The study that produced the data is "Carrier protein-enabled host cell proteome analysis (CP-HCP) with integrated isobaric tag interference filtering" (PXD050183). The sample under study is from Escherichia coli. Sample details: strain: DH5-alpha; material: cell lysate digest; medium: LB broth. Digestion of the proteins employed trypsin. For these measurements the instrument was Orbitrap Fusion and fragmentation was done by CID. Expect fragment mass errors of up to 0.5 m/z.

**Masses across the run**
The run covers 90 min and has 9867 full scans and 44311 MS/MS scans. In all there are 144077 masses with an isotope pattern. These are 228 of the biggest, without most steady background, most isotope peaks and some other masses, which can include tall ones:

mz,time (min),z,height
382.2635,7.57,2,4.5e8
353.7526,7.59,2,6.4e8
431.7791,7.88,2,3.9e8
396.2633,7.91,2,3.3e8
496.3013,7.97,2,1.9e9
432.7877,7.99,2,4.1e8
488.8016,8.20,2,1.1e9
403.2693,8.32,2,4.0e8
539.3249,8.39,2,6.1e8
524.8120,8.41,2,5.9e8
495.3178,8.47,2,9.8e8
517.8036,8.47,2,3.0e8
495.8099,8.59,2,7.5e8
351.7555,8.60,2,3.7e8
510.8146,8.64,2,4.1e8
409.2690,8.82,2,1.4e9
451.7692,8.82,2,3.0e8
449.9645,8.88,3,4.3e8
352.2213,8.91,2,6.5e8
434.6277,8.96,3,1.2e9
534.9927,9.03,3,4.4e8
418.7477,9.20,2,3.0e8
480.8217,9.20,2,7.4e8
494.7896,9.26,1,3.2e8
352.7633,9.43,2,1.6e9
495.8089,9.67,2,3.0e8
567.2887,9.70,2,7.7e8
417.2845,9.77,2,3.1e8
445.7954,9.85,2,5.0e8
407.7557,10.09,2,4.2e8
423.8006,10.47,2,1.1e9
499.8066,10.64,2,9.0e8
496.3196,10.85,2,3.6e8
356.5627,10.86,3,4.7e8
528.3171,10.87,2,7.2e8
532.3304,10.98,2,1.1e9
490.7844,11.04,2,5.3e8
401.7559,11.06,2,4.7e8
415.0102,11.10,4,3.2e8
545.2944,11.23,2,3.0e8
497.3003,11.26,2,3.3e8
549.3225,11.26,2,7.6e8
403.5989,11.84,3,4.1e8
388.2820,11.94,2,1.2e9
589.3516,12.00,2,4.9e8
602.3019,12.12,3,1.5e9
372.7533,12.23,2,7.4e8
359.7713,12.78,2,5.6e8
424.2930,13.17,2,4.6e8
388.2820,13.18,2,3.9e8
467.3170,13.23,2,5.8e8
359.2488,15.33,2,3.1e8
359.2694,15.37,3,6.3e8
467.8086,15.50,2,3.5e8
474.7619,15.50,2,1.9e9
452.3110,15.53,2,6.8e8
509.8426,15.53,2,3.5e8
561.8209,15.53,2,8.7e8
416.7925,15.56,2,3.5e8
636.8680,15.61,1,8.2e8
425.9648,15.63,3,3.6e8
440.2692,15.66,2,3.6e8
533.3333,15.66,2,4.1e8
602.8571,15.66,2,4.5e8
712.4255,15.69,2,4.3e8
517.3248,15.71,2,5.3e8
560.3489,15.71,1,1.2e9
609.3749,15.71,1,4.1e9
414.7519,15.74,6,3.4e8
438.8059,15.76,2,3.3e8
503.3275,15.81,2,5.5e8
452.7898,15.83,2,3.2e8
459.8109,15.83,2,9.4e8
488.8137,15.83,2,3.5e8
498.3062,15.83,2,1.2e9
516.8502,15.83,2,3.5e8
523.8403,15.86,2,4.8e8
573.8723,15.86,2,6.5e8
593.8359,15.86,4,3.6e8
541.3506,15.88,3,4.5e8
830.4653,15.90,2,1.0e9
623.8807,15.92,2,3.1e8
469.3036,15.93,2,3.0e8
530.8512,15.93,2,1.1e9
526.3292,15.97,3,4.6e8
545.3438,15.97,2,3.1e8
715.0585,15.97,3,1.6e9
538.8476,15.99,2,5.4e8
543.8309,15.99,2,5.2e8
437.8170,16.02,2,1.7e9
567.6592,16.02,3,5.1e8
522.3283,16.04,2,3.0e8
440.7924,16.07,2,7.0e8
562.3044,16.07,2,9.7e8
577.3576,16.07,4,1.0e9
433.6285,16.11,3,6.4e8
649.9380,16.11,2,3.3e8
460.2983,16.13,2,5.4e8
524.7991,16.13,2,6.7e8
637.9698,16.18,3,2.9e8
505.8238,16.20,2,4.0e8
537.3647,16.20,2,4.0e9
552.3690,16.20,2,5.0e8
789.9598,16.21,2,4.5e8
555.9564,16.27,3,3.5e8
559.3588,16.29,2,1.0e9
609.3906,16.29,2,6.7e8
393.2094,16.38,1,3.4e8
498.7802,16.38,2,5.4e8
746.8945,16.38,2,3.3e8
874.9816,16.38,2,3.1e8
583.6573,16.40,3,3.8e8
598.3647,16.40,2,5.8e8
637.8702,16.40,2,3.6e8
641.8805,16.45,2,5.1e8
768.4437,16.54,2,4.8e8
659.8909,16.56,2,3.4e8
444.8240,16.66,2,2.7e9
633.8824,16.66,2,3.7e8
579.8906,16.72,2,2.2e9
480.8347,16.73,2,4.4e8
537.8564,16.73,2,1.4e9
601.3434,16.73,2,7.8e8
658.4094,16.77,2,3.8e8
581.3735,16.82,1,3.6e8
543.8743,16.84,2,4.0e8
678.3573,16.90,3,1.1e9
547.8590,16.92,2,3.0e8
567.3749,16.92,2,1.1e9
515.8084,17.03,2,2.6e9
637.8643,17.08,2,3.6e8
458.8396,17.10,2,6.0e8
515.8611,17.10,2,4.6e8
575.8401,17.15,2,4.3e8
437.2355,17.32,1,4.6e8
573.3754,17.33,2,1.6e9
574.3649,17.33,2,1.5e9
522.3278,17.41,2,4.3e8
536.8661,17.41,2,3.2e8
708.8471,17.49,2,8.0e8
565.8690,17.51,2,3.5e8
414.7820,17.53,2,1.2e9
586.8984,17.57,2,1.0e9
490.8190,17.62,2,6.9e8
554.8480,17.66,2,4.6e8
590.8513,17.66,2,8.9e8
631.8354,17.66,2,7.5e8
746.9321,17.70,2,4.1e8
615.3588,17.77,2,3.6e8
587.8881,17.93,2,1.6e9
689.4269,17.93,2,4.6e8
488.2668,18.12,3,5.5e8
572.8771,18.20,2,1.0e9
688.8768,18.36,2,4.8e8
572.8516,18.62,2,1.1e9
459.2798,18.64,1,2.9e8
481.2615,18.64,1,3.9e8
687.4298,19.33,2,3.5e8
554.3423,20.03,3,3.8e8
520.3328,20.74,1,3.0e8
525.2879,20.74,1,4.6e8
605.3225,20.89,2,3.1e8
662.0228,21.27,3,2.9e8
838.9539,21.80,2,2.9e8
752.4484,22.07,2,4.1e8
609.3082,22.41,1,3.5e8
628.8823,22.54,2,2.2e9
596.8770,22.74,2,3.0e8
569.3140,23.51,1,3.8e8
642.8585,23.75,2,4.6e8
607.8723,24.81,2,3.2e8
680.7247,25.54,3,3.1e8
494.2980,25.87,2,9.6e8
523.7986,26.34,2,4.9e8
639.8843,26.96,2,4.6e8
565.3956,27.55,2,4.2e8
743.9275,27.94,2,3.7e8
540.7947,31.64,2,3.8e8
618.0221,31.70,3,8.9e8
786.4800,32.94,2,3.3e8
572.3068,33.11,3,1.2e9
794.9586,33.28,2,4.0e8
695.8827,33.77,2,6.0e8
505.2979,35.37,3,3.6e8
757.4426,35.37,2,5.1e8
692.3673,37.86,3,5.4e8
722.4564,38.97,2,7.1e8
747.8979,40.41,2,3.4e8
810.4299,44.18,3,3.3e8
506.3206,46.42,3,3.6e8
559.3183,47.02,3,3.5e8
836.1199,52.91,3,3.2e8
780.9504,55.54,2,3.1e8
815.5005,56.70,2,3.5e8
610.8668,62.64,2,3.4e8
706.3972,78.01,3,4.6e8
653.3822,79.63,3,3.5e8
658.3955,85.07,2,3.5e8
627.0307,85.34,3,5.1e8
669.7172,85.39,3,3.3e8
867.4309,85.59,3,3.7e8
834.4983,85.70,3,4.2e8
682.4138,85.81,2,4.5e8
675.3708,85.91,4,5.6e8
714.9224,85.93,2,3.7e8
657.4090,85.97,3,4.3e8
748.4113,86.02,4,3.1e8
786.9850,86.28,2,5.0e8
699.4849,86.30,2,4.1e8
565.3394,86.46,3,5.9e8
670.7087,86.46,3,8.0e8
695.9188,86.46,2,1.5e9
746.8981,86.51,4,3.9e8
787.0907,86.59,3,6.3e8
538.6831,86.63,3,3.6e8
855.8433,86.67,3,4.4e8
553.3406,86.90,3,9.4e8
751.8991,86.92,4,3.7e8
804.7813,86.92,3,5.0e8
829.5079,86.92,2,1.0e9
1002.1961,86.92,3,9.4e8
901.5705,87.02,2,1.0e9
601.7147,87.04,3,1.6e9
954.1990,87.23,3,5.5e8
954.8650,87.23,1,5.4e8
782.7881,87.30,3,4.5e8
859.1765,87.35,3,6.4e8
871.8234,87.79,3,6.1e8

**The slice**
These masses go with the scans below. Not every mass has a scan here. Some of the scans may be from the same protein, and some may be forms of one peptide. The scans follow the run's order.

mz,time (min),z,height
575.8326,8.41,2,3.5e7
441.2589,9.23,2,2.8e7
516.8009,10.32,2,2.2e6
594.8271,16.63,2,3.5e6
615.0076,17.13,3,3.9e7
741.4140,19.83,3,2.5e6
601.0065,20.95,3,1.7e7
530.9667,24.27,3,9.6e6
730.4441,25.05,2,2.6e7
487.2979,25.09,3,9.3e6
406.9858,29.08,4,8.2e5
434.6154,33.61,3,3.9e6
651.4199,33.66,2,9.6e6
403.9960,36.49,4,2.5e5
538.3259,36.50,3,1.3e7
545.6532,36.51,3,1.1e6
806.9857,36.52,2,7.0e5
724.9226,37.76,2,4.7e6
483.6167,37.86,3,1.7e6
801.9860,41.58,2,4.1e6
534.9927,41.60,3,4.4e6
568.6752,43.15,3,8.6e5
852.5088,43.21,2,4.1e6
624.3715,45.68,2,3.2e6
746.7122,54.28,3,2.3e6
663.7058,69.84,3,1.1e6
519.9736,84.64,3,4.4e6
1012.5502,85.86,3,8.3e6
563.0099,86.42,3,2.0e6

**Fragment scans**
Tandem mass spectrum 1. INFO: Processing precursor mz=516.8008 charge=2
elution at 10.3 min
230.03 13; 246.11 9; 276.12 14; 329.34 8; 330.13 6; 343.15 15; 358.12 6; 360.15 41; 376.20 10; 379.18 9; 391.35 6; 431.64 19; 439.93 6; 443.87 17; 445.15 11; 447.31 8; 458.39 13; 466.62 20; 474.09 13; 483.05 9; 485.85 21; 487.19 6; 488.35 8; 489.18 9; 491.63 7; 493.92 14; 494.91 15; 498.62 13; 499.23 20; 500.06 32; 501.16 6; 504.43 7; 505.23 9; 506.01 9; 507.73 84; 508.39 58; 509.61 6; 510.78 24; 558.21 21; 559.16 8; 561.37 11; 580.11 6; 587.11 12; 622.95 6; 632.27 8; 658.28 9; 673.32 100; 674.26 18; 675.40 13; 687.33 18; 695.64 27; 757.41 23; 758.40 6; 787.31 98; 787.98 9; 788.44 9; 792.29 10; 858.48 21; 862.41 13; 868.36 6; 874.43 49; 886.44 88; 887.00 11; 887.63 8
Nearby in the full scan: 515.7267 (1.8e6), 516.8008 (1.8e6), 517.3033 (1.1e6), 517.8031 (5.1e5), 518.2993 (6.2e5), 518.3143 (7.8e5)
Possible sequences:
* [+229.1629]-LSEDLAR (prob. 20%)
* [+229.1629]-IEGEISR (prob. 15%)
* other (prob. 65%)
Fragment assignments for the first candidate:
230.03 13 n/a; 246.11 9 y2; 276.12 14 n/a; 329.34 8 n/a; 330.13 6 n/a; 343.15 15 b1; 358.12 6 n/a; 360.15 41 n/a; 376.20 10 n/a; 379.18 9 n/a; 391.35 6 n/a; 431.64 19 n/a; 439.93 6 n/a; 443.87 17 n/a; 445.15 11 n/a; 447.31 8 n/a; 458.39 13 n/a; 466.62 20 n/a; 474.09 13 y4; 483.05 9 n/a; 485.85 21 n/a; 487.19 6 n/a; 488.35 8 n/a; 489.18 9 n/a; 491.63 7 n/a; 493.92 14 n/a; 494.91 15 n/a; 498.62 13 n/a; 499.23 20 n/a; 500.06 32 n/a; 501.16 6 n/a; 504.43 7 n/a; 505.23 9 n/a; 506.01 9 n/a; 507.73 84 precursor-18^2; 508.39 58 n/a; 509.61 6 n/a; 510.78 24 n/a; 558.21 21 n/a; 559.16 8 n/a; 561.37 11 n/a; 580.11 6 n/a; 587.11 12 n/a; 622.95 6 n/a; 632.27 8 n/a; 658.28 9 n/a; 673.32 100 n/a; 674.26 18 n/a; 675.40 13 n/a; 687.33 18 n/a; 695.64 27 n/a; 757.41 23 n/a; 758.40 6 n/a; 787.31 98 b5; 787.98 9 n/a; 788.44 9 n/a; 792.29 10 n/a; 858.48 21 b6; 862.41 13 n/a; 868.36 6 n/a; 874.43 49 n/a; 886.44 88 n/a; 887.00 11 n/a; 887.63 8 n/a

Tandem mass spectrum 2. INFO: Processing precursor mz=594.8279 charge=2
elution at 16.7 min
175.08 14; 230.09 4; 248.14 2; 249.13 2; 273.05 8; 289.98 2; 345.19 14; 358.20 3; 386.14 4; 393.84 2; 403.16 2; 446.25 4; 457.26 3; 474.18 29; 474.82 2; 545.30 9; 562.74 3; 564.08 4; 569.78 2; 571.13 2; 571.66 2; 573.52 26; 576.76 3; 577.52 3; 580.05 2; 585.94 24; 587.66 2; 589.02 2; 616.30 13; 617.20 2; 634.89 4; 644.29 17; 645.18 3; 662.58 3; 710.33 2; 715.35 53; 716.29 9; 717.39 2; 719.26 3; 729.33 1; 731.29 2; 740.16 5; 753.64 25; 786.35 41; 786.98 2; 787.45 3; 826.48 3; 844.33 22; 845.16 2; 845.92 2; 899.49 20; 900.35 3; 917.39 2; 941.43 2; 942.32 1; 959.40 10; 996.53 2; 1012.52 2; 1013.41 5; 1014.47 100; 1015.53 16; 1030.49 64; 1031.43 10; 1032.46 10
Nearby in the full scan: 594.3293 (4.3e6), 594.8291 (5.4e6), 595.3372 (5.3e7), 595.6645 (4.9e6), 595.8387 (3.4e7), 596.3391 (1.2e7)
Possible sequences:
* [+229.1629]-DEVAAALDR (prob. 99%)
Fragment assignments:
175.08 14 y1; 230.09 4 n/a; 248.14 2 n/a; 249.13 2 n/a; 273.05 8 y2-17 or y5^2; 289.98 2 n/a; 345.19 14 b1; 358.20 3 y7^2; 386.14 4 y3-17; 393.84 2 n/a; 403.16 2 y3; 446.25 4 a2; 457.26 3 n/a; 474.18 29 b2 or y4; 474.82 2 n/a; 545.30 9 y5 or a3; 562.74 3 n/a; 564.08 4 n/a; 569.78 2 n/a; 571.13 2 n/a; 571.66 2 n/a; 573.52 26 n/a; 576.76 3 n/a; 577.52 3 n/a; 580.05 2 n/a; 585.94 24 precursor-18^2; 587.66 2 n/a; 589.02 2 n/a; 616.30 13 y6; 617.20 2 y6 M+1; 634.89 4 n/a; 644.29 17 b4; 645.18 3 b4 M+1; 662.58 3 n/a; 710.33 2 n/a; 715.35 53 y7; 716.29 9 y7 M+1; 717.39 2 n/a; 719.26 3 n/a; 729.33 1 n/a; 731.29 2 n/a; 740.16 5 n/a; 753.64 25 n/a; 786.35 41 b6; 786.98 2 n/a; 787.45 3 n/a; 826.48 3 y8-18; 844.33 22 y8; 845.16 2 y8 M+1; 845.92 2 n/a; 899.49 20 b7; 900.35 3 b7 M+1; 917.39 2 n/a; 941.43 2 n/a; 942.32 1 n/a; 959.40 10 n/a; 996.53 2 n/a; 1012.52 2 n/a; 1013.41 5 n/a; 1014.47 100 b8; 1015.53 16 b8 M+1; 1030.49 64 n/a; 1031.43 10 n/a; 1032.46 10 n/a

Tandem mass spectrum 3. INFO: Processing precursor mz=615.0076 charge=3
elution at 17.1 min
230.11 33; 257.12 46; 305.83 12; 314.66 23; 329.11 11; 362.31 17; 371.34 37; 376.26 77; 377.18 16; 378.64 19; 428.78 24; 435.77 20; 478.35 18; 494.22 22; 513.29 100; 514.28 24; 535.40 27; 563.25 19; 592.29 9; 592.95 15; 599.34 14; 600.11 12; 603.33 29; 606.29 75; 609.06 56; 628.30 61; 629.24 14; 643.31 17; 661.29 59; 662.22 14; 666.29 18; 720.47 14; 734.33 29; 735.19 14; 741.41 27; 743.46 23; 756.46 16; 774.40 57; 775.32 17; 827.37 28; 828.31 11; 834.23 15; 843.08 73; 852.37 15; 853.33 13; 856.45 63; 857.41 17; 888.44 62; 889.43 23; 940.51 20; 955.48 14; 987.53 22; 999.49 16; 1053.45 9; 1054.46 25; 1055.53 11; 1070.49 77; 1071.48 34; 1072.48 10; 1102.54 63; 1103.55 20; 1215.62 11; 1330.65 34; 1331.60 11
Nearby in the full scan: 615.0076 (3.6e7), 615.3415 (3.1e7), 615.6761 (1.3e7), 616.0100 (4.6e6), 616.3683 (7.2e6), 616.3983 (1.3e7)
Possible sequences:
* [+229.1629]-DASGTINVDIDHK[+229.1629] (prob. 99%)
Fragment assignments:
230.11 33 n/a; 257.12 46 y2^2; 305.83 12 n/a; 314.66 23 y3^2; 329.11 11 n/a; 362.31 17 n/a; 371.34 37 y4^2; 376.26 77 y1; 377.18 16 y1 M+1; 378.64 19 n/a; 428.78 24 y5^2 or y9^3; 435.77 20 b7-18^2; 478.35 18 y6^2; 494.22 22 b8^2; 513.29 100 y2; 514.28 24 y2 M+1; 535.40 27 y7^2; 563.25 19 n/a; 592.29 9 y8^2; 592.95 15 n/a; 599.34 14 b10-18^2; 600.11 12 n/a; 603.33 29 n/a; 606.29 75 n/a; 609.06 56 precursor-18^3; 628.30 61 y3; 629.24 14 y3 M+1; 643.31 17 b5-18; 661.29 59 b5; 662.22 14 b5 M+1; 666.29 18 b11^2; 720.47 14 n/a; 734.33 29 b12^2; 735.19 14 n/a; 741.41 27 y4; 743.46 23 n/a; 756.46 16 n/a; 774.40 57 b6; 775.32 17 b6 M+1; 827.37 28 n/a; 828.31 11 n/a; 834.23 15 n/a; 843.08 73 n/a; 852.37 15 n/a; 853.33 13 n/a; 856.45 63 y5; 857.41 17 y5 M+1; 888.44 62 b7; 889.43 23 b7 M+1; 940.51 20 n/a; 955.48 14 y6; 987.53 22 b8; 999.49 16 n/a; 1053.45 9 n/a; 1054.46 25 n/a; 1055.53 11 n/a; 1070.49 77 n/a; 1071.48 34 n/a; 1072.48 10 n/a; 1102.54 63 b9; 1103.55 20 b9 M+1; 1215.62 11 b10; 1330.65 34 b11; 1331.60 11 b11 M+1

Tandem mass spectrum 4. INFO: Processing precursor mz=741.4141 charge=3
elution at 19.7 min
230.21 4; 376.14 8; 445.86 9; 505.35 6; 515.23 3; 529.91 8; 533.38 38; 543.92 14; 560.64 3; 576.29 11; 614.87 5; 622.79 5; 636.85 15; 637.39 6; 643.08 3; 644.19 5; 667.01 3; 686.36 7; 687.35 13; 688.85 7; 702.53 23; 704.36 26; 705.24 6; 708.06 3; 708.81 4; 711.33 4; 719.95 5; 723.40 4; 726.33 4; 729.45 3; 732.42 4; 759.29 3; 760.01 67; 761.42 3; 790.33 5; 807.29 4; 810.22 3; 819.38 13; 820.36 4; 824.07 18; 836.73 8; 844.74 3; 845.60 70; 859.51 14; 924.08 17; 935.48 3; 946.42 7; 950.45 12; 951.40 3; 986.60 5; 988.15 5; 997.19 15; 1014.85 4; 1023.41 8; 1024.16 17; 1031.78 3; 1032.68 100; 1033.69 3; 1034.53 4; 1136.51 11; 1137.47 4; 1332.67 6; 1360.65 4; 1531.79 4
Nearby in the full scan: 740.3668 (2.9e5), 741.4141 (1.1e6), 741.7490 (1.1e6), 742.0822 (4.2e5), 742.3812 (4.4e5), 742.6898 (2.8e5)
Possible sequences:
* [+229.1629]-TSDK[+229.1629]PVWMDQAEK[+229.1629] (prob. 99%)
Fragment assignments:
230.21 4 n/a; 376.14 8 y1; 445.86 9 b4^2; 505.35 6 y2; 515.23 3 b3-18; 529.91 8 n/a; 533.38 38 b3; 543.92 14 b6^2; 560.64 3 n/a; 576.29 11 y3; 614.87 5 n/a; 622.79 5 n/a; 636.85 15 b7^2; 637.39 6 n/a; 643.08 3 n/a; 644.19 5 n/a; 667.01 3 y9^2; 686.36 7 y4-18; 687.35 13 y4-17; 688.85 7 n/a; 702.53 23 b8^2; 704.36 26 y4; 705.24 6 y4 M+1; 708.06 3 n/a; 708.81 4 n/a; 711.33 4 n/a; 719.95 5 n/a; 723.40 4 n/a; 726.33 4 n/a; 729.45 3 n/a; 732.42 4 n/a; 759.29 3 n/a; 760.01 67 b9^2; 761.42 3 n/a; 790.33 5 n/a; 807.29 4 n/a; 810.22 3 n/a; 819.38 13 y5; 820.36 4 y5 M+1; 824.07 18 b10^2; 836.73 8 n/a; 844.74 3 n/a; 845.60 70 y10^2; 859.51 14 b11^2; 924.08 17 b12^2; 935.48 3 n/a; 946.42 7 y12^2; 950.45 12 y6; 951.40 3 y6 M+1; 986.60 5 n/a; 988.15 5 n/a; 997.19 15 n/a; 1014.85 4 n/a; 1023.41 8 n/a; 1024.16 17 n/a; 1031.78 3 n/a; 1032.68 100 n/a; 1033.69 3 n/a; 1034.53 4 n/a; 1136.51 11 y7; 1137.47 4 y7 M+1; 1332.67 6 y9; 1360.65 4 n/a; 1531.79 4 n/a

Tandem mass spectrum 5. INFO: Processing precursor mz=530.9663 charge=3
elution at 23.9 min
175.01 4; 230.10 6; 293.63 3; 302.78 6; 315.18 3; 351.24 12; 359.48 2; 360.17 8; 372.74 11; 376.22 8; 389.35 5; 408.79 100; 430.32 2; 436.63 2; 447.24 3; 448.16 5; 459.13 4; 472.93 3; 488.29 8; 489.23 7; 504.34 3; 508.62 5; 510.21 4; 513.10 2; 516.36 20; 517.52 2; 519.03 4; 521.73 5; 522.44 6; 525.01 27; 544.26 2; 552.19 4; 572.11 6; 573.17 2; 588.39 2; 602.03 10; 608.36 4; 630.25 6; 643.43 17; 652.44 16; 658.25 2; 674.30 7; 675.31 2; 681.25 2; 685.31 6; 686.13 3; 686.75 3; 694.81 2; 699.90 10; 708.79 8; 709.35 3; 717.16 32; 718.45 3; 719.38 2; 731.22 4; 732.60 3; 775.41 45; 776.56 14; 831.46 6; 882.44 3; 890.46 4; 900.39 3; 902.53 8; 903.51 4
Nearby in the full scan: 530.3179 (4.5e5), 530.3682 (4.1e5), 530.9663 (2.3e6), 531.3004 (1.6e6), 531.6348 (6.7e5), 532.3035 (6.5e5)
Possible sequences:
* [+229.1629]-SLRDDTWVTLR (prob. 99%)
Fragment assignments:
175.01 4 y1; 230.10 6 n/a; 293.63 3 n/a; 302.78 6 n/a; 315.18 3 n/a; 351.24 12 b4^2; 359.48 2 n/a; 360.17 8 n/a; 372.74 11 n/a; 376.22 8 n/a; 389.35 5 y3; 408.79 100 b5^2; 430.32 2 b2; 436.63 2 n/a; 447.24 3 n/a; 448.16 5 n/a; 459.13 4 n/a; 472.93 3 n/a; 488.29 8 y4; 489.23 7 n/a; 504.34 3 n/a; 508.62 5 n/a; 510.21 4 n/a; 513.10 2 n/a; 516.36 20 n/a; 517.52 2 n/a; 519.03 4 n/a; 521.73 5 n/a; 522.44 6 n/a; 525.01 27 precursor-18^3; 544.26 2 n/a; 552.19 4 n/a; 572.11 6 n/a; 573.17 2 n/a; 588.39 2 n/a; 602.03 10 b8^2; 608.36 4 n/a; 630.25 6 n/a; 643.43 17 b9-18^2; 652.44 16 b9^2; 658.25 2 n/a; 674.30 7 y5; 675.31 2 y5 M+1; 681.25 2 n/a; 685.31 6 n/a; 686.13 3 n/a; 686.75 3 n/a; 694.81 2 n/a; 699.90 10 b10-18^2; 708.79 8 b10^2; 709.35 3 n/a; 717.16 32 n/a; 718.45 3 n/a; 719.38 2 n/a; 731.22 4 n/a; 732.60 3 n/a; 775.41 45 y6; 776.56 14 y6 M+1; 831.46 6 n/a; 882.44 3 n/a; 890.46 4 y7; 900.39 3 n/a; 902.53 8 n/a; 903.51 4 n/a

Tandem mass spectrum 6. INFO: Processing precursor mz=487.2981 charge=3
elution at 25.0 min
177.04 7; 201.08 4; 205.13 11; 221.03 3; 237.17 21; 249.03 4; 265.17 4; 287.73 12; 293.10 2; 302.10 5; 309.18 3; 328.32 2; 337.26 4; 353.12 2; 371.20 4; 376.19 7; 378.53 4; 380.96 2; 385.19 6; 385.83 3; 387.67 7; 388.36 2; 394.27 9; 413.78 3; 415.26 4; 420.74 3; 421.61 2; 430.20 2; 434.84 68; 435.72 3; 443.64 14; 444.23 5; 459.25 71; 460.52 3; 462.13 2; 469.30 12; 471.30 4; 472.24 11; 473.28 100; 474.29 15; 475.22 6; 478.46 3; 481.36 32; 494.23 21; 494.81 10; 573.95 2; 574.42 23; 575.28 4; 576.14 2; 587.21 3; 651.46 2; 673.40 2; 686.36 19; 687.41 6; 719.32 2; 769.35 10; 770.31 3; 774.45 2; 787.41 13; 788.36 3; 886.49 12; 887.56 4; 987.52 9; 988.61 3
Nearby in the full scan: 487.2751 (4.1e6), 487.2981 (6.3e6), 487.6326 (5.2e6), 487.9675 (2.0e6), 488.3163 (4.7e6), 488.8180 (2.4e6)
Possible sequences:
* [+229.1629]-WNGVTVTPK[+229.1629] (prob. 99%)
Fragment assignments:
177.04 7 n/a; 201.08 4 n/a; 205.13 11 n/a; 221.03 3 n/a; 237.17 21 y2^2; 249.03 4 n/a; 265.17 4 n/a; 287.73 12 y3^2; 293.10 2 n/a; 302.10 5 n/a; 309.18 3 n/a; 328.32 2 n/a; 337.26 4 y4^2; 353.12 2 n/a; 371.20 4 n/a; 376.19 7 y1; 378.53 4 n/a; 380.96 2 n/a; 385.19 6 b5-18^2; 385.83 3 n/a; 387.67 7 y5^2; 388.36 2 n/a; 394.27 9 b5^2; 413.78 3 n/a; 415.26 4 n/a; 420.74 3 n/a; 421.61 2 n/a; 430.20 2 n/a; 434.84 68 b6-18^2; 435.72 3 n/a; 443.64 14 b6^2; 444.23 5 n/a; 459.25 71 n/a; 460.52 3 n/a; 462.13 2 n/a; 469.30 12 n/a; 471.30 4 n/a; 472.24 11 n/a; 473.28 100 y2; 474.29 15 y2 M+1; 475.22 6 n/a; 478.46 3 n/a; 481.36 32 precursor-18^3; 494.23 21 b7^2; 494.81 10 n/a; 573.95 2 n/a; 574.42 23 y3; 575.28 4 y3 M+1; 576.14 2 n/a; 587.21 3 b3; 651.46 2 n/a; 673.40 2 y4; 686.36 19 b4; 687.41 6 b4 M+1; 719.32 2 n/a; 769.35 10 b5-18; 770.31 3 b5-18 M+1; 774.45 2 y5; 787.41 13 b5; 788.36 3 b5 M+1; 886.49 12 b6; 887.56 4 b6 M+1; 987.52 9 b7; 988.61 3 b7 M+1

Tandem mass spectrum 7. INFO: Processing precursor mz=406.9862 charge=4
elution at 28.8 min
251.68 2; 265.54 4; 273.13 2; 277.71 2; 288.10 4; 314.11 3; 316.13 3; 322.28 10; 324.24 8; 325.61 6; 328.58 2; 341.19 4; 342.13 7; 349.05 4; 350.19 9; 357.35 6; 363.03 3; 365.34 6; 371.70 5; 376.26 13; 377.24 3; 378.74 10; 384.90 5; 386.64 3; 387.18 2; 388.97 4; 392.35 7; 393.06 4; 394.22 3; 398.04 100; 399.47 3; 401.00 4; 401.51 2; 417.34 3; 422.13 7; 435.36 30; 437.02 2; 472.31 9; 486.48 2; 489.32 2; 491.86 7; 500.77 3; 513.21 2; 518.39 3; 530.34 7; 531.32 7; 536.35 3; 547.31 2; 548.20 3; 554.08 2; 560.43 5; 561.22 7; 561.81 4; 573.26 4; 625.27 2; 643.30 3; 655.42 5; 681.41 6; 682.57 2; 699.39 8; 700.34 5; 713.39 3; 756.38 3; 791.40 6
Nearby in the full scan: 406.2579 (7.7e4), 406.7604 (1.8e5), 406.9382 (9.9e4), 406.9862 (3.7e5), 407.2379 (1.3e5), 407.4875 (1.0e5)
Possible sequences:
* [+229.1629]-YHLLPFAHELR (prob. 99%)
Fragment assignments:
251.68 2 n/a; 265.54 4 n/a; 273.13 2 n/a; 277.71 2 n/a; 288.10 4 n/a; 314.11 3 n/a; 316.13 3 n/a; 322.28 10 b3^2; 324.24 8 n/a; 325.61 6 n/a; 328.58 2 n/a; 341.19 4 n/a; 342.13 7 n/a; 349.05 4 n/a; 350.19 9 n/a; 357.35 6 n/a; 363.03 3 n/a; 365.34 6 n/a; 371.70 5 n/a; 376.26 13 n/a; 377.24 3 n/a; 378.74 10 b4^2; 384.90 5 n/a; 386.64 3 n/a; 387.18 2 n/a; 388.97 4 n/a; 392.35 7 n/a; 393.06 4 n/a; 394.22 3 n/a; 398.04 100 n/a; 399.47 3 n/a; 401.00 4 n/a; 401.51 2 n/a; 417.34 3 y3; 422.13 7 n/a; 435.36 30 y7^2; 437.02 2 n/a; 472.31 9 n/a; 486.48 2 n/a; 489.32 2 n/a; 491.86 7 n/a; 500.77 3 n/a; 513.21 2 n/a; 518.39 3 n/a; 530.34 7 b2; 531.32 7 n/a; 536.35 3 n/a; 547.31 2 n/a; 548.20 3 n/a; 554.08 2 n/a; 560.43 5 n/a; 561.22 7 n/a; 561.81 4 n/a; 573.26 4 n/a; 625.27 2 n/a; 643.30 3 b3; 655.42 5 n/a; 681.41 6 n/a; 682.57 2 n/a; 699.39 8 n/a; 700.34 5 n/a; 713.39 3 n/a; 756.38 3 b4; 791.40 6 n/a

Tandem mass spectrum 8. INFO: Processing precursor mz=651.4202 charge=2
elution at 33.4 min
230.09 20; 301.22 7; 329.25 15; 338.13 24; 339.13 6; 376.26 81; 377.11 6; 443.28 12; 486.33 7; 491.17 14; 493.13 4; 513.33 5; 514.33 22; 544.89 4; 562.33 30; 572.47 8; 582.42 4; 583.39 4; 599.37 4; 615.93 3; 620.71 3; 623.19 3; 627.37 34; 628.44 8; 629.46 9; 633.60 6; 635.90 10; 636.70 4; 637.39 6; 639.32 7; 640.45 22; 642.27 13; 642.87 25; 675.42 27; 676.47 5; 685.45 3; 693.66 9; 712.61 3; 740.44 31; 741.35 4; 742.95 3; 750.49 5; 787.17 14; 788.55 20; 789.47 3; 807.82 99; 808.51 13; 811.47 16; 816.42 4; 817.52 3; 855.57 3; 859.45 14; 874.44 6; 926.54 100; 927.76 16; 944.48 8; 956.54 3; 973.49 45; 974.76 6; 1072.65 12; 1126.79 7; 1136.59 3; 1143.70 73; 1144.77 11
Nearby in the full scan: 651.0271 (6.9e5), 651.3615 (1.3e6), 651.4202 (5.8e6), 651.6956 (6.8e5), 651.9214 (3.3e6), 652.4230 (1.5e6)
Possible sequences:
* [+229.1629]-VNALLADK[+229.1629] (prob. 99%)
Fragment assignments:
230.09 20 n/a; 301.22 7 a1; 329.25 15 b1; 338.13 24 y4^2; 339.13 6 n/a; 376.26 81 y1; 377.11 6 y1 M+1; 443.28 12 b2; 486.33 7 a3; 491.17 14 y2; 493.13 4 n/a; 513.33 5 n/a; 514.33 22 b3; 544.89 4 n/a; 562.33 30 y3; 572.47 8 n/a; 582.42 4 n/a; 583.39 4 n/a; 599.37 4 a4; 615.93 3 n/a; 620.71 3 n/a; 623.19 3 n/a; 627.37 34 b4; 628.44 8 b4 M+1; 629.46 9 n/a; 633.60 6 n/a; 635.90 10 n/a; 636.70 4 n/a; 637.39 6 n/a; 639.32 7 n/a; 640.45 22 n/a; 642.27 13 precursor-18^2; 642.87 25 n/a; 675.42 27 y4; 676.47 5 y4 M+1; 685.45 3 n/a; 693.66 9 n/a; 712.61 3 n/a; 740.44 31 b5; 741.35 4 b5 M+1; 742.95 3 n/a; 750.49 5 n/a; 787.17 14 n/a; 788.55 20 y5; 789.47 3 y5 M+1; 807.82 99 n/a; 808.51 13 n/a; 811.47 16 b6; 816.42 4 n/a; 817.52 3 n/a; 855.57 3 n/a; 859.45 14 y6; 874.44 6 n/a; 926.54 100 b7; 927.76 16 n/a; 944.48 8 n/a; 956.54 3 y7-17; 973.49 45 y7; 974.76 6 n/a; 1072.65 12 n/a; 1126.79 7 n/a; 1136.59 3 n/a; 1143.70 73 n/a; 1144.77 11 n/a

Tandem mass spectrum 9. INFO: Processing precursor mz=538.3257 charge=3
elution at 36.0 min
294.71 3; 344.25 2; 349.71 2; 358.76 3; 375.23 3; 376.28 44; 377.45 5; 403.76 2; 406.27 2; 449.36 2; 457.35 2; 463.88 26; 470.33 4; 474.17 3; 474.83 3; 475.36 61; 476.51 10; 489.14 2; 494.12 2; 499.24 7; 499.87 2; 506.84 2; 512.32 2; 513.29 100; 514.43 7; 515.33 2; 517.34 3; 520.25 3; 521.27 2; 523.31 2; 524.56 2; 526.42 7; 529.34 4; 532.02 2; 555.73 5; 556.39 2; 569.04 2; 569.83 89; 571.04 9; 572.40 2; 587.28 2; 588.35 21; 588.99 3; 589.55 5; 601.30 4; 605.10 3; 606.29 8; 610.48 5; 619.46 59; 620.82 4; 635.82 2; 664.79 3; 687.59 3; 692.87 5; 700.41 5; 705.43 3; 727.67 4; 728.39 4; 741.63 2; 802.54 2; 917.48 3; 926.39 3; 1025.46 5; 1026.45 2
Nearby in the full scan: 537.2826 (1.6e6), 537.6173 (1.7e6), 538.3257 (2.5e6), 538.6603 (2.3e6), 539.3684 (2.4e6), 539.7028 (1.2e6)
Possible sequences:
* [+229.1629]-HAEMLDVIVK[+229.1629] (prob. 99%)
Fragment assignments:
294.71 3 n/a; 344.25 2 n/a; 349.71 2 n/a; 358.76 3 n/a; 375.23 3 n/a; 376.28 44 y1; 377.45 5 y1 M+1; 403.76 2 n/a; 406.27 2 b5^2; 449.36 2 n/a; 457.35 2 n/a; 463.88 26 b6^2; 470.33 4 n/a; 474.17 3 n/a; 474.83 3 n/a; 475.36 61 y2; 476.51 10 y2 M+1; 489.14 2 n/a; 494.12 2 n/a; 499.24 7 n/a; 499.87 2 n/a; 506.84 2 n/a; 512.32 2 n/a; 513.29 100 b7^2; 514.43 7 n/a; 515.33 2 n/a; 517.34 3 n/a; 520.25 3 n/a; 521.27 2 n/a; 523.31 2 n/a; 524.56 2 n/a; 526.42 7 n/a; 529.34 4 n/a; 532.02 2 n/a; 555.73 5 n/a; 556.39 2 n/a; 569.04 2 n/a; 569.83 89 b8^2; 571.04 9 n/a; 572.40 2 n/a; 587.28 2 n/a; 588.35 21 y3 or y8^2; 588.99 3 n/a; 589.55 5 n/a; 601.30 4 n/a; 605.10 3 n/a; 606.29 8 n/a; 610.48 5 n/a; 619.46 59 b9^2; 620.82 4 n/a; 635.82 2 n/a; 664.79 3 n/a; 687.59 3 y4; 692.87 5 n/a; 700.41 5 n/a; 705.43 3 n/a; 727.67 4 n/a; 728.39 4 n/a; 741.63 2 n/a; 802.54 2 y5; 917.48 3 n/a; 926.39 3 b6; 1025.46 5 b7; 1026.45 2 b7 M+1

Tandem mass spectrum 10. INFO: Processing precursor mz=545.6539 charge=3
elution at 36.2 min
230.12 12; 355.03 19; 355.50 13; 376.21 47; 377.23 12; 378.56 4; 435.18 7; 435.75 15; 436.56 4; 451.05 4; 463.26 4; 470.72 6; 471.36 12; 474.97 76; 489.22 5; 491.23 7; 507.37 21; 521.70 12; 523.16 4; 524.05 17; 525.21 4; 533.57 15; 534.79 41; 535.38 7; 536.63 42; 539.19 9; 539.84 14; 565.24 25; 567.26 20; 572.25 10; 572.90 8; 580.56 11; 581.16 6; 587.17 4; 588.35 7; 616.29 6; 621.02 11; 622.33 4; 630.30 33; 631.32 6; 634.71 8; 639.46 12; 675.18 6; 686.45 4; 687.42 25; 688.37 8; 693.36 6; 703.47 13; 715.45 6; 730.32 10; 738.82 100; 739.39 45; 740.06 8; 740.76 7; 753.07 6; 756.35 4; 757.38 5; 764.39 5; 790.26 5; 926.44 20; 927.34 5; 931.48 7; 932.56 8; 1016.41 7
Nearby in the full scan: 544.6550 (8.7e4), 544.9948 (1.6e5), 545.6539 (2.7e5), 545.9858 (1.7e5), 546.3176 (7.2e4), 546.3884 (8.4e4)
Possible sequences: no reliable match

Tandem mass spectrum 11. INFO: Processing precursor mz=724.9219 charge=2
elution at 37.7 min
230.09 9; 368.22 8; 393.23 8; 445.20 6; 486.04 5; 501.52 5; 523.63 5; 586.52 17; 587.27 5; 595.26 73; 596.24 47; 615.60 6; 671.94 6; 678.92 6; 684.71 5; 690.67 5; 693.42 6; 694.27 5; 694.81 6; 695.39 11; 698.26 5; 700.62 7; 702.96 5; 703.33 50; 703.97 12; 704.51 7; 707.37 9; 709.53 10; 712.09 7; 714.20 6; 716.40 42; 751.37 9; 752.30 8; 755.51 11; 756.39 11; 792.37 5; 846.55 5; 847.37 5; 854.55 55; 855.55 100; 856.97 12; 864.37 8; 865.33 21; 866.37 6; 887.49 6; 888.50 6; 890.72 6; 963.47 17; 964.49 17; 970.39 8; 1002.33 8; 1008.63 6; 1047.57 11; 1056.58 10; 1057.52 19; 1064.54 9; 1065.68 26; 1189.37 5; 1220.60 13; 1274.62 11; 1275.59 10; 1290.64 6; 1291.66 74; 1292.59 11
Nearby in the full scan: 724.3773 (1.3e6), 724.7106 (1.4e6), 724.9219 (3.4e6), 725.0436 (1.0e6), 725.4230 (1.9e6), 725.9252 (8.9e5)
Possible sequences:
* [+229.1629]-YSDVGLVTPLR (prob. 99%)
Fragment assignments:
230.09 9 n/a; 368.22 8 y3-17; 393.23 8 b1; 445.20 6 n/a; 486.04 5 n/a; 501.52 5 n/a; 523.63 5 n/a; 586.52 17 n/a; 587.27 5 n/a; 595.26 73 b3; 596.24 47 n/a; 615.60 6 n/a; 671.94 6 n/a; 678.92 6 n/a; 684.71 5 n/a; 690.67 5 n/a; 693.42 6 n/a; 694.27 5 n/a; 694.81 6 n/a; 695.39 11 n/a; 698.26 5 n/a; 700.62 7 n/a; 702.96 5 n/a; 703.33 50 n/a; 703.97 12 n/a; 704.51 7 n/a; 707.37 9 n/a; 709.53 10 n/a; 712.09 7 n/a; 714.20 6 n/a; 716.40 42 n/a; 751.37 9 b5; 752.30 8 n/a; 755.51 11 y7; 756.39 11 n/a; 792.37 5 n/a; 846.55 5 b6-18; 847.37 5 b6-17; 854.55 55 y8; 855.55 100 n/a; 856.97 12 n/a; 864.37 8 b6; 865.33 21 n/a; 866.37 6 n/a; 887.49 6 n/a; 888.50 6 n/a; 890.72 6 n/a; 963.47 17 b7; 964.49 17 n/a; 970.39 8 n/a; 1002.33 8 n/a; 1008.63 6 n/a; 1047.57 11 n/a; 1056.58 10 y10; 1057.52 19 n/a; 1064.54 9 b8; 1065.68 26 n/a; 1189.37 5 n/a; 1220.60 13 n/a; 1274.62 11 b10; 1275.59 10 b10 M+1; 1290.64 6 n/a; 1291.66 74 n/a; 1292.59 11 n/a

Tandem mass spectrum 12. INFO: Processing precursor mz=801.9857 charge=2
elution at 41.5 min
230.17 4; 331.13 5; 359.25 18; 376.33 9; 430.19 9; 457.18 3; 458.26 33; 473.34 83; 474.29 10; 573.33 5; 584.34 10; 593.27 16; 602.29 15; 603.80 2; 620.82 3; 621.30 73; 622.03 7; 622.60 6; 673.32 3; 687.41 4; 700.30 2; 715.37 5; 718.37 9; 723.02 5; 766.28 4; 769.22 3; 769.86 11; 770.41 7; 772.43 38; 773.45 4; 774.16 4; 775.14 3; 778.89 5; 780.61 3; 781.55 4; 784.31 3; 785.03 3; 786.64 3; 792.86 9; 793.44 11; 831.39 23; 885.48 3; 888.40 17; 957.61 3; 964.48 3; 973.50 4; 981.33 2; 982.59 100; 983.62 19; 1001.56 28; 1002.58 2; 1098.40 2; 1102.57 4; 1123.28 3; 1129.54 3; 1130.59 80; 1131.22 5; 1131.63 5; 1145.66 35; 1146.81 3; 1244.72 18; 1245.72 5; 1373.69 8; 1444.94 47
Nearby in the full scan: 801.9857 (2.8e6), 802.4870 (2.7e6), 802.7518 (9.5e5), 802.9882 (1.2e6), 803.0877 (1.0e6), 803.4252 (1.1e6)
Possible sequences:
* [+229.1629]-EVYPIGIEPK[+229.1629] (prob. 99%)
Fragment assignments:
230.17 4 n/a; 331.13 5 a1; 359.25 18 b1 or y1-17; 376.33 9 y1; 430.19 9 a2; 457.18 3 n/a; 458.26 33 b2; 473.34 83 y2; 474.29 10 y2 M+1; 573.33 5 y8^2; 584.34 10 y3-18; 593.27 16 a3; 602.29 15 y3; 603.80 2 n/a; 620.82 3 n/a; 621.30 73 b3; 622.03 7 n/a; 622.60 6 n/a; 673.32 3 n/a; 687.41 4 n/a; 700.30 2 b4-18; 715.37 5 y4; 718.37 9 b4; 723.02 5 n/a; 766.28 4 n/a; 769.22 3 n/a; 769.86 11 n/a; 770.41 7 n/a; 772.43 38 y5; 773.45 4 y5 M+1; 774.16 4 n/a; 775.14 3 n/a; 778.89 5 n/a; 780.61 3 n/a; 781.55 4 n/a; 784.31 3 n/a; 785.03 3 n/a; 786.64 3 n/a; 792.86 9 precursor-18^2; 793.44 11 n/a; 831.39 23 b5; 885.48 3 y6; 888.40 17 b6; 957.61 3 n/a; 964.48 3 n/a; 973.50 4 n/a; 981.33 2 n/a; 982.59 100 y7; 983.62 19 y7 M+1; 1001.56 28 b7; 1002.58 2 b7 M+1; 1098.40 2 n/a; 1102.57 4 a8; 1123.28 3 n/a; 1129.54 3 n/a; 1130.59 80 b8; 1131.22 5 n/a; 1131.63 5 n/a; 1145.66 35 y8; 1146.81 3 y8 M+1; 1244.72 18 y9; 1245.72 5 y9 M+1; 1373.69 8 n/a; 1444.94 47 n/a

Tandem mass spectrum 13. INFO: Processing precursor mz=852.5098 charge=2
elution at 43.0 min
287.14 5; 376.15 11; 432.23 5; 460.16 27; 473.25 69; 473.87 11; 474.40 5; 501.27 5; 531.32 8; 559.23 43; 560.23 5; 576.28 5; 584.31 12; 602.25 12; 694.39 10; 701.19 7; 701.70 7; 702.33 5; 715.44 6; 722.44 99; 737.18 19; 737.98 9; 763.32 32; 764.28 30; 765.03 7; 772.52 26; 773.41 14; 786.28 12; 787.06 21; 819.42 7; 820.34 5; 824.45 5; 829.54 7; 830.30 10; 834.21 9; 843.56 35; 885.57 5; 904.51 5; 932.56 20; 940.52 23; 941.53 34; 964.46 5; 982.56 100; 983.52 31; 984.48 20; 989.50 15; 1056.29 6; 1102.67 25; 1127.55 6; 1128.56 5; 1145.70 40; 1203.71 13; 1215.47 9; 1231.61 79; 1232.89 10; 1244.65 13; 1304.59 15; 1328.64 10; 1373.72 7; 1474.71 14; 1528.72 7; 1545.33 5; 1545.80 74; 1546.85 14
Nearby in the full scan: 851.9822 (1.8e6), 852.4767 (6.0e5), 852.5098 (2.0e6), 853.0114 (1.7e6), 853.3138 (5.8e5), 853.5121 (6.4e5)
Against scan 12, this peptide measures about 101.05 Da heavier. Recurring here: scan 12's y2, y3, y4, y5, y6, y7, y8 and y9. Shifted by that mass: scan 12's b2 to 559.23 (b3 here), b3 to 722.44 (b4 here), b4 to 819.42 (b5 here), b5 to 932.56 (b6 here), b6 to 989.50 (b7 here).
Possible sequences:
* [+229.1629]-TEVYPIGIEPK[+229.1629] (prob. 99%)
Fragment assignments:
287.14 5 n/a; 376.15 11 y1; 432.23 5 a2; 460.16 27 b2; 473.25 69 y2; 473.87 11 n/a; 474.40 5 n/a; 501.27 5 n/a; 531.32 8 a3; 559.23 43 b3; 560.23 5 b3 M+1; 576.28 5 n/a; 584.31 12 y3-18; 602.25 12 y3; 694.39 10 a4; 701.19 7 n/a; 701.70 7 n/a; 702.33 5 n/a; 715.44 6 y4; 722.44 99 b4; 737.18 19 n/a; 737.98 9 n/a; 763.32 32 n/a; 764.28 30 n/a; 765.03 7 n/a; 772.52 26 y5; 773.41 14 y5 M+1; 786.28 12 n/a; 787.06 21 n/a; 819.42 7 b5; 820.34 5 b5 M+1; 824.45 5 n/a; 829.54 7 n/a; 830.30 10 n/a; 834.21 9 n/a; 843.56 35 precursor-18^2; 885.57 5 y6; 904.51 5 a6; 932.56 20 b6; 940.52 23 n/a; 941.53 34 n/a; 964.46 5 y7-18; 982.56 100 y7; 983.52 31 y7 M+1; 984.48 20 n/a; 989.50 15 b7; 1056.29 6 n/a; 1102.67 25 b8; 1127.55 6 y8-18; 1128.56 5 n/a; 1145.70 40 y8; 1203.71 13 a9; 1215.47 9 n/a; 1231.61 79 b9; 1232.89 10 n/a; 1244.65 13 y9; 1304.59 15 n/a; 1328.64 10 b10; 1373.72 7 y10; 1474.71 14 n/a; 1528.72 7 n/a; 1545.33 5 n/a; 1545.80 74 n/a; 1546.85 14 n/a

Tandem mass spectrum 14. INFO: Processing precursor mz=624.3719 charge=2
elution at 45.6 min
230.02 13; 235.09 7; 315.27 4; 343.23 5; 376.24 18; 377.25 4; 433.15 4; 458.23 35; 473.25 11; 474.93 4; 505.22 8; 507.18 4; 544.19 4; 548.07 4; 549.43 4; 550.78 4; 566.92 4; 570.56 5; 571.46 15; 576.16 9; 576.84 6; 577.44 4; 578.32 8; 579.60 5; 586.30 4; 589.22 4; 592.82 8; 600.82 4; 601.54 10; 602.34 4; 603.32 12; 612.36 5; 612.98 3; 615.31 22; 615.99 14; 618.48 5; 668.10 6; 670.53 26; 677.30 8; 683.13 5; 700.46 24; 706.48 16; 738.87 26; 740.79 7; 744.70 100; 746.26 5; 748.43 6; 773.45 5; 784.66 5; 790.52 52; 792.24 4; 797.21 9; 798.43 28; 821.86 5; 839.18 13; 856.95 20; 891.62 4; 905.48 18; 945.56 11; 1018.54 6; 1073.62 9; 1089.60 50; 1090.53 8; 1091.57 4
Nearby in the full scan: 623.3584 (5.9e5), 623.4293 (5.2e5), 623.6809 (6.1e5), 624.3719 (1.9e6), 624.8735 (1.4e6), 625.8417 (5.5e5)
Possible sequences:
* [+229.1629]-LDLVQFQR (prob. 99%)
Fragment assignments:
230.02 13 n/a; 235.09 7 n/a; 315.27 4 a1; 343.23 5 b1; 376.24 18 n/a; 377.25 4 n/a; 433.15 4 y3-17; 458.23 35 b2; 473.25 11 n/a; 474.93 4 n/a; 505.22 8 n/a; 507.18 4 n/a; 544.19 4 n/a; 548.07 4 n/a; 549.43 4 n/a; 550.78 4 n/a; 566.92 4 n/a; 570.56 5 n/a; 571.46 15 b3; 576.16 9 n/a; 576.84 6 n/a; 577.44 4 n/a; 578.32 8 y4; 579.60 5 n/a; 586.30 4 n/a; 589.22 4 n/a; 592.82 8 n/a; 600.82 4 n/a; 601.54 10 n/a; 602.34 4 n/a; 603.32 12 n/a; 612.36 5 n/a; 612.98 3 n/a; 615.31 22 precursor-18^2; 615.99 14 n/a; 618.48 5 n/a; 668.10 6 n/a; 670.53 26 b4; 677.30 8 y5; 683.13 5 n/a; 700.46 24 n/a; 706.48 16 n/a; 738.87 26 n/a; 740.79 7 n/a; 744.70 100 n/a; 746.26 5 n/a; 748.43 6 n/a; 773.45 5 y6-17; 784.66 5 n/a; 790.52 52 y6; 792.24 4 n/a; 797.21 9 n/a; 798.43 28 b5; 821.86 5 n/a; 839.18 13 n/a; 856.95 20 n/a; 891.62 4 n/a; 905.48 18 y7; 945.56 11 b6; 1018.54 6 n/a; 1073.62 9 b7; 1089.60 50 n/a; 1090.53 8 n/a; 1091.57 4 n/a

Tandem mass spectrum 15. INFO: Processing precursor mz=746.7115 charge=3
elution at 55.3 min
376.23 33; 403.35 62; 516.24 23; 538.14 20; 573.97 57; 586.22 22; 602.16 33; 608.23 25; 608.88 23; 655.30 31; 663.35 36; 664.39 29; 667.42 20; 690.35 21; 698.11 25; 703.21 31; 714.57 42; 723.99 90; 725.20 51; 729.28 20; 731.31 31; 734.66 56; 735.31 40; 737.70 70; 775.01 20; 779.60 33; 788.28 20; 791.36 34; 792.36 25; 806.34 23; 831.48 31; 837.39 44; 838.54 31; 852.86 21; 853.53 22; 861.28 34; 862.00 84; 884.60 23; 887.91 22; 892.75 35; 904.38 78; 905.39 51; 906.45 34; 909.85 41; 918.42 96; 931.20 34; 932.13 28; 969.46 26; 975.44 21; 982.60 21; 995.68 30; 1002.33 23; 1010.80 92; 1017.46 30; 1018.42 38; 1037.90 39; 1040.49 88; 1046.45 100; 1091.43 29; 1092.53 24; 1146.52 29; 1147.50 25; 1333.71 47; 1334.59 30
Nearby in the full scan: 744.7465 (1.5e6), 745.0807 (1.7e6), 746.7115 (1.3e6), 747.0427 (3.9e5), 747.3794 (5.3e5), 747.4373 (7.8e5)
Possible sequences: no peptide assigned

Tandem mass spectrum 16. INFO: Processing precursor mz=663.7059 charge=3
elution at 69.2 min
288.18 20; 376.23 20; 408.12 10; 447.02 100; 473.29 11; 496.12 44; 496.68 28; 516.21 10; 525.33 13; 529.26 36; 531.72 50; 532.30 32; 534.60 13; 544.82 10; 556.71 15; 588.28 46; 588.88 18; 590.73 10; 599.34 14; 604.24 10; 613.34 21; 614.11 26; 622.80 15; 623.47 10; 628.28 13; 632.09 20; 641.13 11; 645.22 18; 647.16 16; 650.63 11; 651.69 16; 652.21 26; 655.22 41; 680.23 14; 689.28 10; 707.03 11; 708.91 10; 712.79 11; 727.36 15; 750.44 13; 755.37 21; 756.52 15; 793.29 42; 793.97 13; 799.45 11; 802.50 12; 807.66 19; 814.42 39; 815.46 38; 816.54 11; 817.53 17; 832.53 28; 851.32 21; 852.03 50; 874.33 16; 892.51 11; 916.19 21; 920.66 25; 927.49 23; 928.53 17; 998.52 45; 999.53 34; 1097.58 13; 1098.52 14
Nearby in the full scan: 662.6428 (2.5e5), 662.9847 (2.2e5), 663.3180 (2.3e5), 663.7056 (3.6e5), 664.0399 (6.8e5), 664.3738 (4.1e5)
Possible sequences:
* [+229.1629]-DALPEHVAISNPLDLR (prob. 99%)
Fragment assignments:
288.18 20 y2; 376.23 20 n/a; 408.12 10 n/a; 447.02 100 b6^2; 473.29 11 n/a; 496.12 44 b7^2; 496.68 28 n/a; 516.21 10 y4; 525.33 13 n/a; 529.26 36 b3; 531.72 50 b8^2; 532.30 32 n/a; 534.60 13 n/a; 544.82 10 n/a; 556.71 15 n/a; 588.28 46 b9^2; 588.88 18 n/a; 590.73 10 n/a; 599.34 14 n/a; 604.24 10 n/a; 613.34 21 y5; 614.11 26 n/a; 622.80 15 b10-18^2; 623.47 10 n/a; 628.28 13 n/a; 632.09 20 b10^2; 641.13 11 n/a; 645.22 18 n/a; 647.16 16 n/a; 650.63 11 n/a; 651.69 16 n/a; 652.21 26 n/a; 655.22 41 n/a; 680.23 14 n/a; 689.28 10 n/a; 707.03 11 n/a; 708.91 10 n/a; 712.79 11 n/a; 727.36 15 y6; 750.44 13 n/a; 755.37 21 b5; 756.52 15 n/a; 793.29 42 n/a; 793.97 13 b13^2; 799.45 11 n/a; 802.50 12 n/a; 807.66 19 n/a; 814.42 39 y7; 815.46 38 n/a; 816.54 11 n/a; 817.53 17 n/a; 832.53 28 n/a; 851.32 21 b14^2; 852.03 50 n/a; 874.33 16 n/a; 892.51 11 b6; 916.19 21 n/a; 920.66 25 n/a; 927.49 23 y8; 928.53 17 y8 M+1; 998.52 45 y9; 999.53 34 y9 M+1; 1097.58 13 y10; 1098.52 14 n/a

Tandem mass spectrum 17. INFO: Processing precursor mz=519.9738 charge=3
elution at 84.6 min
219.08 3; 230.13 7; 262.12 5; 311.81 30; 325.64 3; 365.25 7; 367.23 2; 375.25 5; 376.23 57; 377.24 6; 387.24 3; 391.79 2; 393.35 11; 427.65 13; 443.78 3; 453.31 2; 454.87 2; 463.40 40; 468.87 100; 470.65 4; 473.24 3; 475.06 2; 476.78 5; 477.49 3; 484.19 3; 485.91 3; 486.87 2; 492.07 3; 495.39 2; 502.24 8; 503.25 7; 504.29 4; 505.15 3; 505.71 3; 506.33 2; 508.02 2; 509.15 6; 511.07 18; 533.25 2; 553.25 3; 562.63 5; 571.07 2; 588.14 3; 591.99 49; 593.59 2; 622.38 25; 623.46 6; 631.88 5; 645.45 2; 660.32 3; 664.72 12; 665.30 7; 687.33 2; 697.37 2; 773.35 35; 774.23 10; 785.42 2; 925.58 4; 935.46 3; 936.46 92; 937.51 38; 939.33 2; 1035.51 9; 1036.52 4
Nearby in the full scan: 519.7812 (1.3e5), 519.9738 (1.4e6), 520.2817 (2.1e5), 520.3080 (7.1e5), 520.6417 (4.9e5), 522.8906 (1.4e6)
Possible sequences:
* [+229.1629]-ISDDLYVFK[+229.1629] (prob. 98%)
Fragment assignments:
219.08 3 n/a; 230.13 7 n/a; 262.12 5 y2^2; 311.81 30 y3^2; 325.64 3 n/a; 365.25 7 n/a; 367.23 2 n/a; 375.25 5 n/a; 376.23 57 y1; 377.24 6 y1 M+1; 387.24 3 b5^2; 391.79 2 n/a; 393.35 11 y4^2; 427.65 13 n/a; 443.78 3 n/a; 453.31 2 n/a; 454.87 2 n/a; 463.40 40 n/a; 468.87 100 b6^2; 470.65 4 n/a; 473.24 3 n/a; 475.06 2 n/a; 476.78 5 n/a; 477.49 3 n/a; 484.19 3 n/a; 485.91 3 n/a; 486.87 2 n/a; 492.07 3 n/a; 495.39 2 n/a; 502.24 8 n/a; 503.25 7 n/a; 504.29 4 n/a; 505.15 3 n/a; 505.71 3 n/a; 506.33 2 n/a; 508.02 2 n/a; 509.15 6 n/a; 511.07 18 n/a; 533.25 2 n/a; 553.25 3 n/a; 562.63 5 n/a; 571.07 2 n/a; 588.14 3 n/a; 591.99 49 b8^2; 593.59 2 n/a; 622.38 25 y3; 623.46 6 y3 M+1; 631.88 5 n/a; 645.45 2 n/a; 660.32 3 b4; 664.72 12 n/a; 665.30 7 n/a; 687.33 2 n/a; 697.37 2 n/a; 773.35 35 b5; 774.23 10 b5 M+1; 785.42 2 y4; 925.58 4 n/a; 935.46 3 n/a; 936.46 92 b6; 937.51 38 b6 M+1; 939.33 2 n/a; 1035.51 9 b7; 1036.52 4 b7 M+1

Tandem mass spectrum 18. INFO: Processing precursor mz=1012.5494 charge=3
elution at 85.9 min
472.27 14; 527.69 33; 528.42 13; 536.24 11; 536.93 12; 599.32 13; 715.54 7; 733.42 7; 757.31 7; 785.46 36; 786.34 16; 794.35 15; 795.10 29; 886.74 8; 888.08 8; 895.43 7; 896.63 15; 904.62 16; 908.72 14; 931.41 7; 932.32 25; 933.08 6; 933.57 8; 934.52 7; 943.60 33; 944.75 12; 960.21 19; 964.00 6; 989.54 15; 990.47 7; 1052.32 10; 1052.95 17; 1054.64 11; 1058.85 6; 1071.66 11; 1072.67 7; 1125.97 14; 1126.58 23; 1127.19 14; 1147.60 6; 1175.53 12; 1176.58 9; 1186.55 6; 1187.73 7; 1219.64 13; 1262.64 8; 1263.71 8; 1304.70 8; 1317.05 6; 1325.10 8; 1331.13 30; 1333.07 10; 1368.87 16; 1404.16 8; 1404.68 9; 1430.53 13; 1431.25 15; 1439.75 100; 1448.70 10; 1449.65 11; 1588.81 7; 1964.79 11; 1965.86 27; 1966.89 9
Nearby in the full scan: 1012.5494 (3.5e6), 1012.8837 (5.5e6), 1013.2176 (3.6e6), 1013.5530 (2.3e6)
Possible sequences:
* [+229.1629]-AAGGLWFGWSGETGNEDQPLK[+229.1629]K[+229.1629] (prob. 99%)
Fragment assignments:
472.27 14 y4^2; 527.69 33 n/a; 528.42 13 n/a; 536.24 11 y5^2; 536.93 12 n/a; 599.32 13 b5; 715.54 7 n/a; 733.42 7 y2; 757.31 7 a6; 785.46 36 b6; 786.34 16 b6 M+1; 794.35 15 y10^2; 795.10 29 n/a; 886.74 8 n/a; 888.08 8 n/a; 895.43 7 n/a; 896.63 15 n/a; 904.62 16 n/a; 908.72 14 n/a; 931.41 7 y13^2; 932.32 25 b7; 933.08 6 n/a; 933.57 8 n/a; 934.52 7 n/a; 943.60 33 y4; 944.75 12 y4 M+1; 960.21 19 n/a; 964.00 6 n/a; 989.54 15 b8; 990.47 7 b8 M+1; 1052.32 10 n/a; 1052.95 17 y15^2; 1054.64 11 y5-17; 1058.85 6 n/a; 1071.66 11 y5; 1072.67 7 y5 M+1; 1125.97 14 n/a; 1126.58 23 y16^2; 1127.19 14 n/a; 1147.60 6 a9; 1175.53 12 b9; 1176.58 9 b9 M+1; 1186.55 6 y6; 1187.73 7 n/a; 1219.64 13 n/a; 1262.64 8 b10; 1263.71 8 n/a; 1304.70 8 n/a; 1317.05 6 n/a; 1325.10 8 n/a; 1331.13 30 b21^2; 1333.07 10 y20^2; 1368.87 16 n/a; 1404.16 8 n/a; 1404.68 9 n/a; 1430.53 13 n/a; 1431.25 15 n/a; 1439.75 100 n/a; 1448.70 10 b12; 1449.65 11 n/a; 1588.81 7 b14-18; 1964.79 11 b17; 1965.86 27 n/a; 1966.89 9 n/a

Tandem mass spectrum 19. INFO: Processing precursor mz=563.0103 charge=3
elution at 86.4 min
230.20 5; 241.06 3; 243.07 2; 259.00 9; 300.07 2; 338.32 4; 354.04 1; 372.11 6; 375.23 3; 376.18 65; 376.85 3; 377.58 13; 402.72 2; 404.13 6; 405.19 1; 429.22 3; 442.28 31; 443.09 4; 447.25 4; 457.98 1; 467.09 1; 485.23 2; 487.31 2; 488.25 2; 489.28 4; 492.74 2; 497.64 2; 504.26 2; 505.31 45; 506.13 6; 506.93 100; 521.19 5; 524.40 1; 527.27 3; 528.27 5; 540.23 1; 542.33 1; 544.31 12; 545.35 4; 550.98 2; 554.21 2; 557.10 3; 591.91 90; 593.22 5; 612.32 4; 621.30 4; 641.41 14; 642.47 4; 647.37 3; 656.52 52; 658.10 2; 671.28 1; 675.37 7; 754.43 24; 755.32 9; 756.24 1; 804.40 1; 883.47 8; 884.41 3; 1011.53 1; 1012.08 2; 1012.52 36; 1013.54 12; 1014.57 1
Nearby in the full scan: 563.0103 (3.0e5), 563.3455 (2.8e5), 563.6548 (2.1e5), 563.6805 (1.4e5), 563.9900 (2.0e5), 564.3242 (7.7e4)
Possible sequences:
* [+229.1629]-NLALLEELGEK[+229.1629] (prob. 99%)
Fragment assignments:
230.20 5 n/a; 241.06 3 n/a; 243.07 2 n/a; 259.00 9 n/a; 300.07 2 n/a; 338.32 4 n/a; 354.04 1 n/a; 372.11 6 n/a; 375.23 3 n/a; 376.18 65 y1; 376.85 3 n/a; 377.58 13 b5^2; 402.72 2 n/a; 404.13 6 n/a; 405.19 1 n/a; 429.22 3 a2; 442.28 31 b6^2; 443.09 4 n/a; 447.25 4 n/a; 457.98 1 n/a; 467.09 1 n/a; 485.23 2 n/a; 487.31 2 y2-18; 488.25 2 n/a; 489.28 4 n/a; 492.74 2 n/a; 497.64 2 n/a; 504.26 2 n/a; 505.31 45 y2; 506.13 6 y2 M+1; 506.93 100 b7^2; 521.19 5 n/a; 524.40 1 n/a; 527.27 3 n/a; 528.27 5 b3; 540.23 1 n/a; 542.33 1 n/a; 544.31 12 y3-18; 545.35 4 n/a; 550.98 2 n/a; 554.21 2 n/a; 557.10 3 n/a; 591.91 90 b9^2; 593.22 5 n/a; 612.32 4 n/a; 621.30 4 n/a; 641.41 14 b4; 642.47 4 b4 M+1; 647.37 3 b10-18^2; 656.52 52 b10^2; 658.10 2 n/a; 671.28 1 n/a; 675.37 7 y4; 754.43 24 b5; 755.32 9 b5 M+1; 756.24 1 n/a; 804.40 1 y5; 883.47 8 b6; 884.41 3 b6 M+1; 1011.53 1 n/a; 1012.08 2 n/a; 1012.52 36 b7; 1013.54 12 b7 M+1; 1014.57 1 n/a

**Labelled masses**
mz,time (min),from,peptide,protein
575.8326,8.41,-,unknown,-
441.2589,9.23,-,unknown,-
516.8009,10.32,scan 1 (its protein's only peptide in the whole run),[+229.1629]-LSEDLAR (only a guess),"puuB, if the peptide is right (rests on one peptide)"
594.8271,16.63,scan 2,[+229.1629]-DEVAAALDR,otsA
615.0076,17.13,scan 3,[+229.1629]-DASGTINVDIDHK[+229.1629],ygiW
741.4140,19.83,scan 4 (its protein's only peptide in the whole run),[+229.1629]-TSDK[+229.1629]PVWMDQAEK[+229.1629],ybfA (rests on one peptide)
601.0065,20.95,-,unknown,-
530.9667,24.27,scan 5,[+229.1629]-SLRDDTWVTLR,ygiW
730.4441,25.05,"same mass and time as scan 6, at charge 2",[+229.1629]-WNGVTVTPK[+229.1629],ygiW
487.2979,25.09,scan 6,[+229.1629]-WNGVTVTPK[+229.1629],ygiW
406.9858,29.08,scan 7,[+229.1629]-YHLLPFAHELR,otsA
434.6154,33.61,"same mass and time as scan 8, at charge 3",[+229.1629]-VNALLADK[+229.1629],otsA
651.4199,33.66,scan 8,[+229.1629]-VNALLADK[+229.1629],otsA
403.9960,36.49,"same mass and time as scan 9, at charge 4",[+229.1629]-HAEMLDVIVK[+229.1629],otsA
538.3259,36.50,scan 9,[+229.1629]-HAEMLDVIVK[+229.1629],otsA
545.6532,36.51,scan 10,unknown,-
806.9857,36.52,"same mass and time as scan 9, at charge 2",[+229.1629]-HAEMLDVIVK[+229.1629],otsA
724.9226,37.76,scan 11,[+229.1629]-YSDVGLVTPLR,otsA
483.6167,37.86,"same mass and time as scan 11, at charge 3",[+229.1629]-YSDVGLVTPLR,otsA
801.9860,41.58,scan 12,[+229.1629]-EVYPIGIEPK[+229.1629],otsA
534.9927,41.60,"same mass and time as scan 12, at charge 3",[+229.1629]-EVYPIGIEPK[+229.1629],otsA
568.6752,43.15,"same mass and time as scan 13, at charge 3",[+229.1629]-TEVYPIGIEPK[+229.1629],otsA
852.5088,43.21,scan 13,[+229.1629]-TEVYPIGIEPK[+229.1629],otsA
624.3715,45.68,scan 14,[+229.1629]-LDLVQFQR,otsA
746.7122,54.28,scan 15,unknown,-
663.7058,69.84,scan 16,[+229.1629]-DALPEHVAISNPLDLR,patZ
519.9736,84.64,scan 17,[+229.1629]-ISDDLYVFK[+229.1629],ygiW
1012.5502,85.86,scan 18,[+229.1629]-AAGGLWFGWSGETGNEDQPLK[+229.1629]K[+229.1629],otsA
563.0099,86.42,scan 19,[+229.1629]-NLALLEELGEK[+229.1629],patZ

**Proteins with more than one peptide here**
- Scans 2, 7, 8, 9, 11, 12, 13, 14 and 18: 9 peptides of Trehalose-6-phosphate synthase (otsA, P31677). These scans cover residues 34-55, 93-100, 109-116, 132-142, 221-231, 351-361, 407-415 and 428-437 of its 474 residues.
- Scans 3, 5, 6 and 17: 4 peptides of Protein YgiW (ygiW, P0ADU6). These scans cover residues 54-64, 71-92 and 94-102 of its 130 residues.
- Scans 16 and 19: 2 peptides of Peptidyl-lysine N-acetyltransferase PatZ (patZ, P76594). These scans cover residues 82-92 and 328-343 of its 886 residues.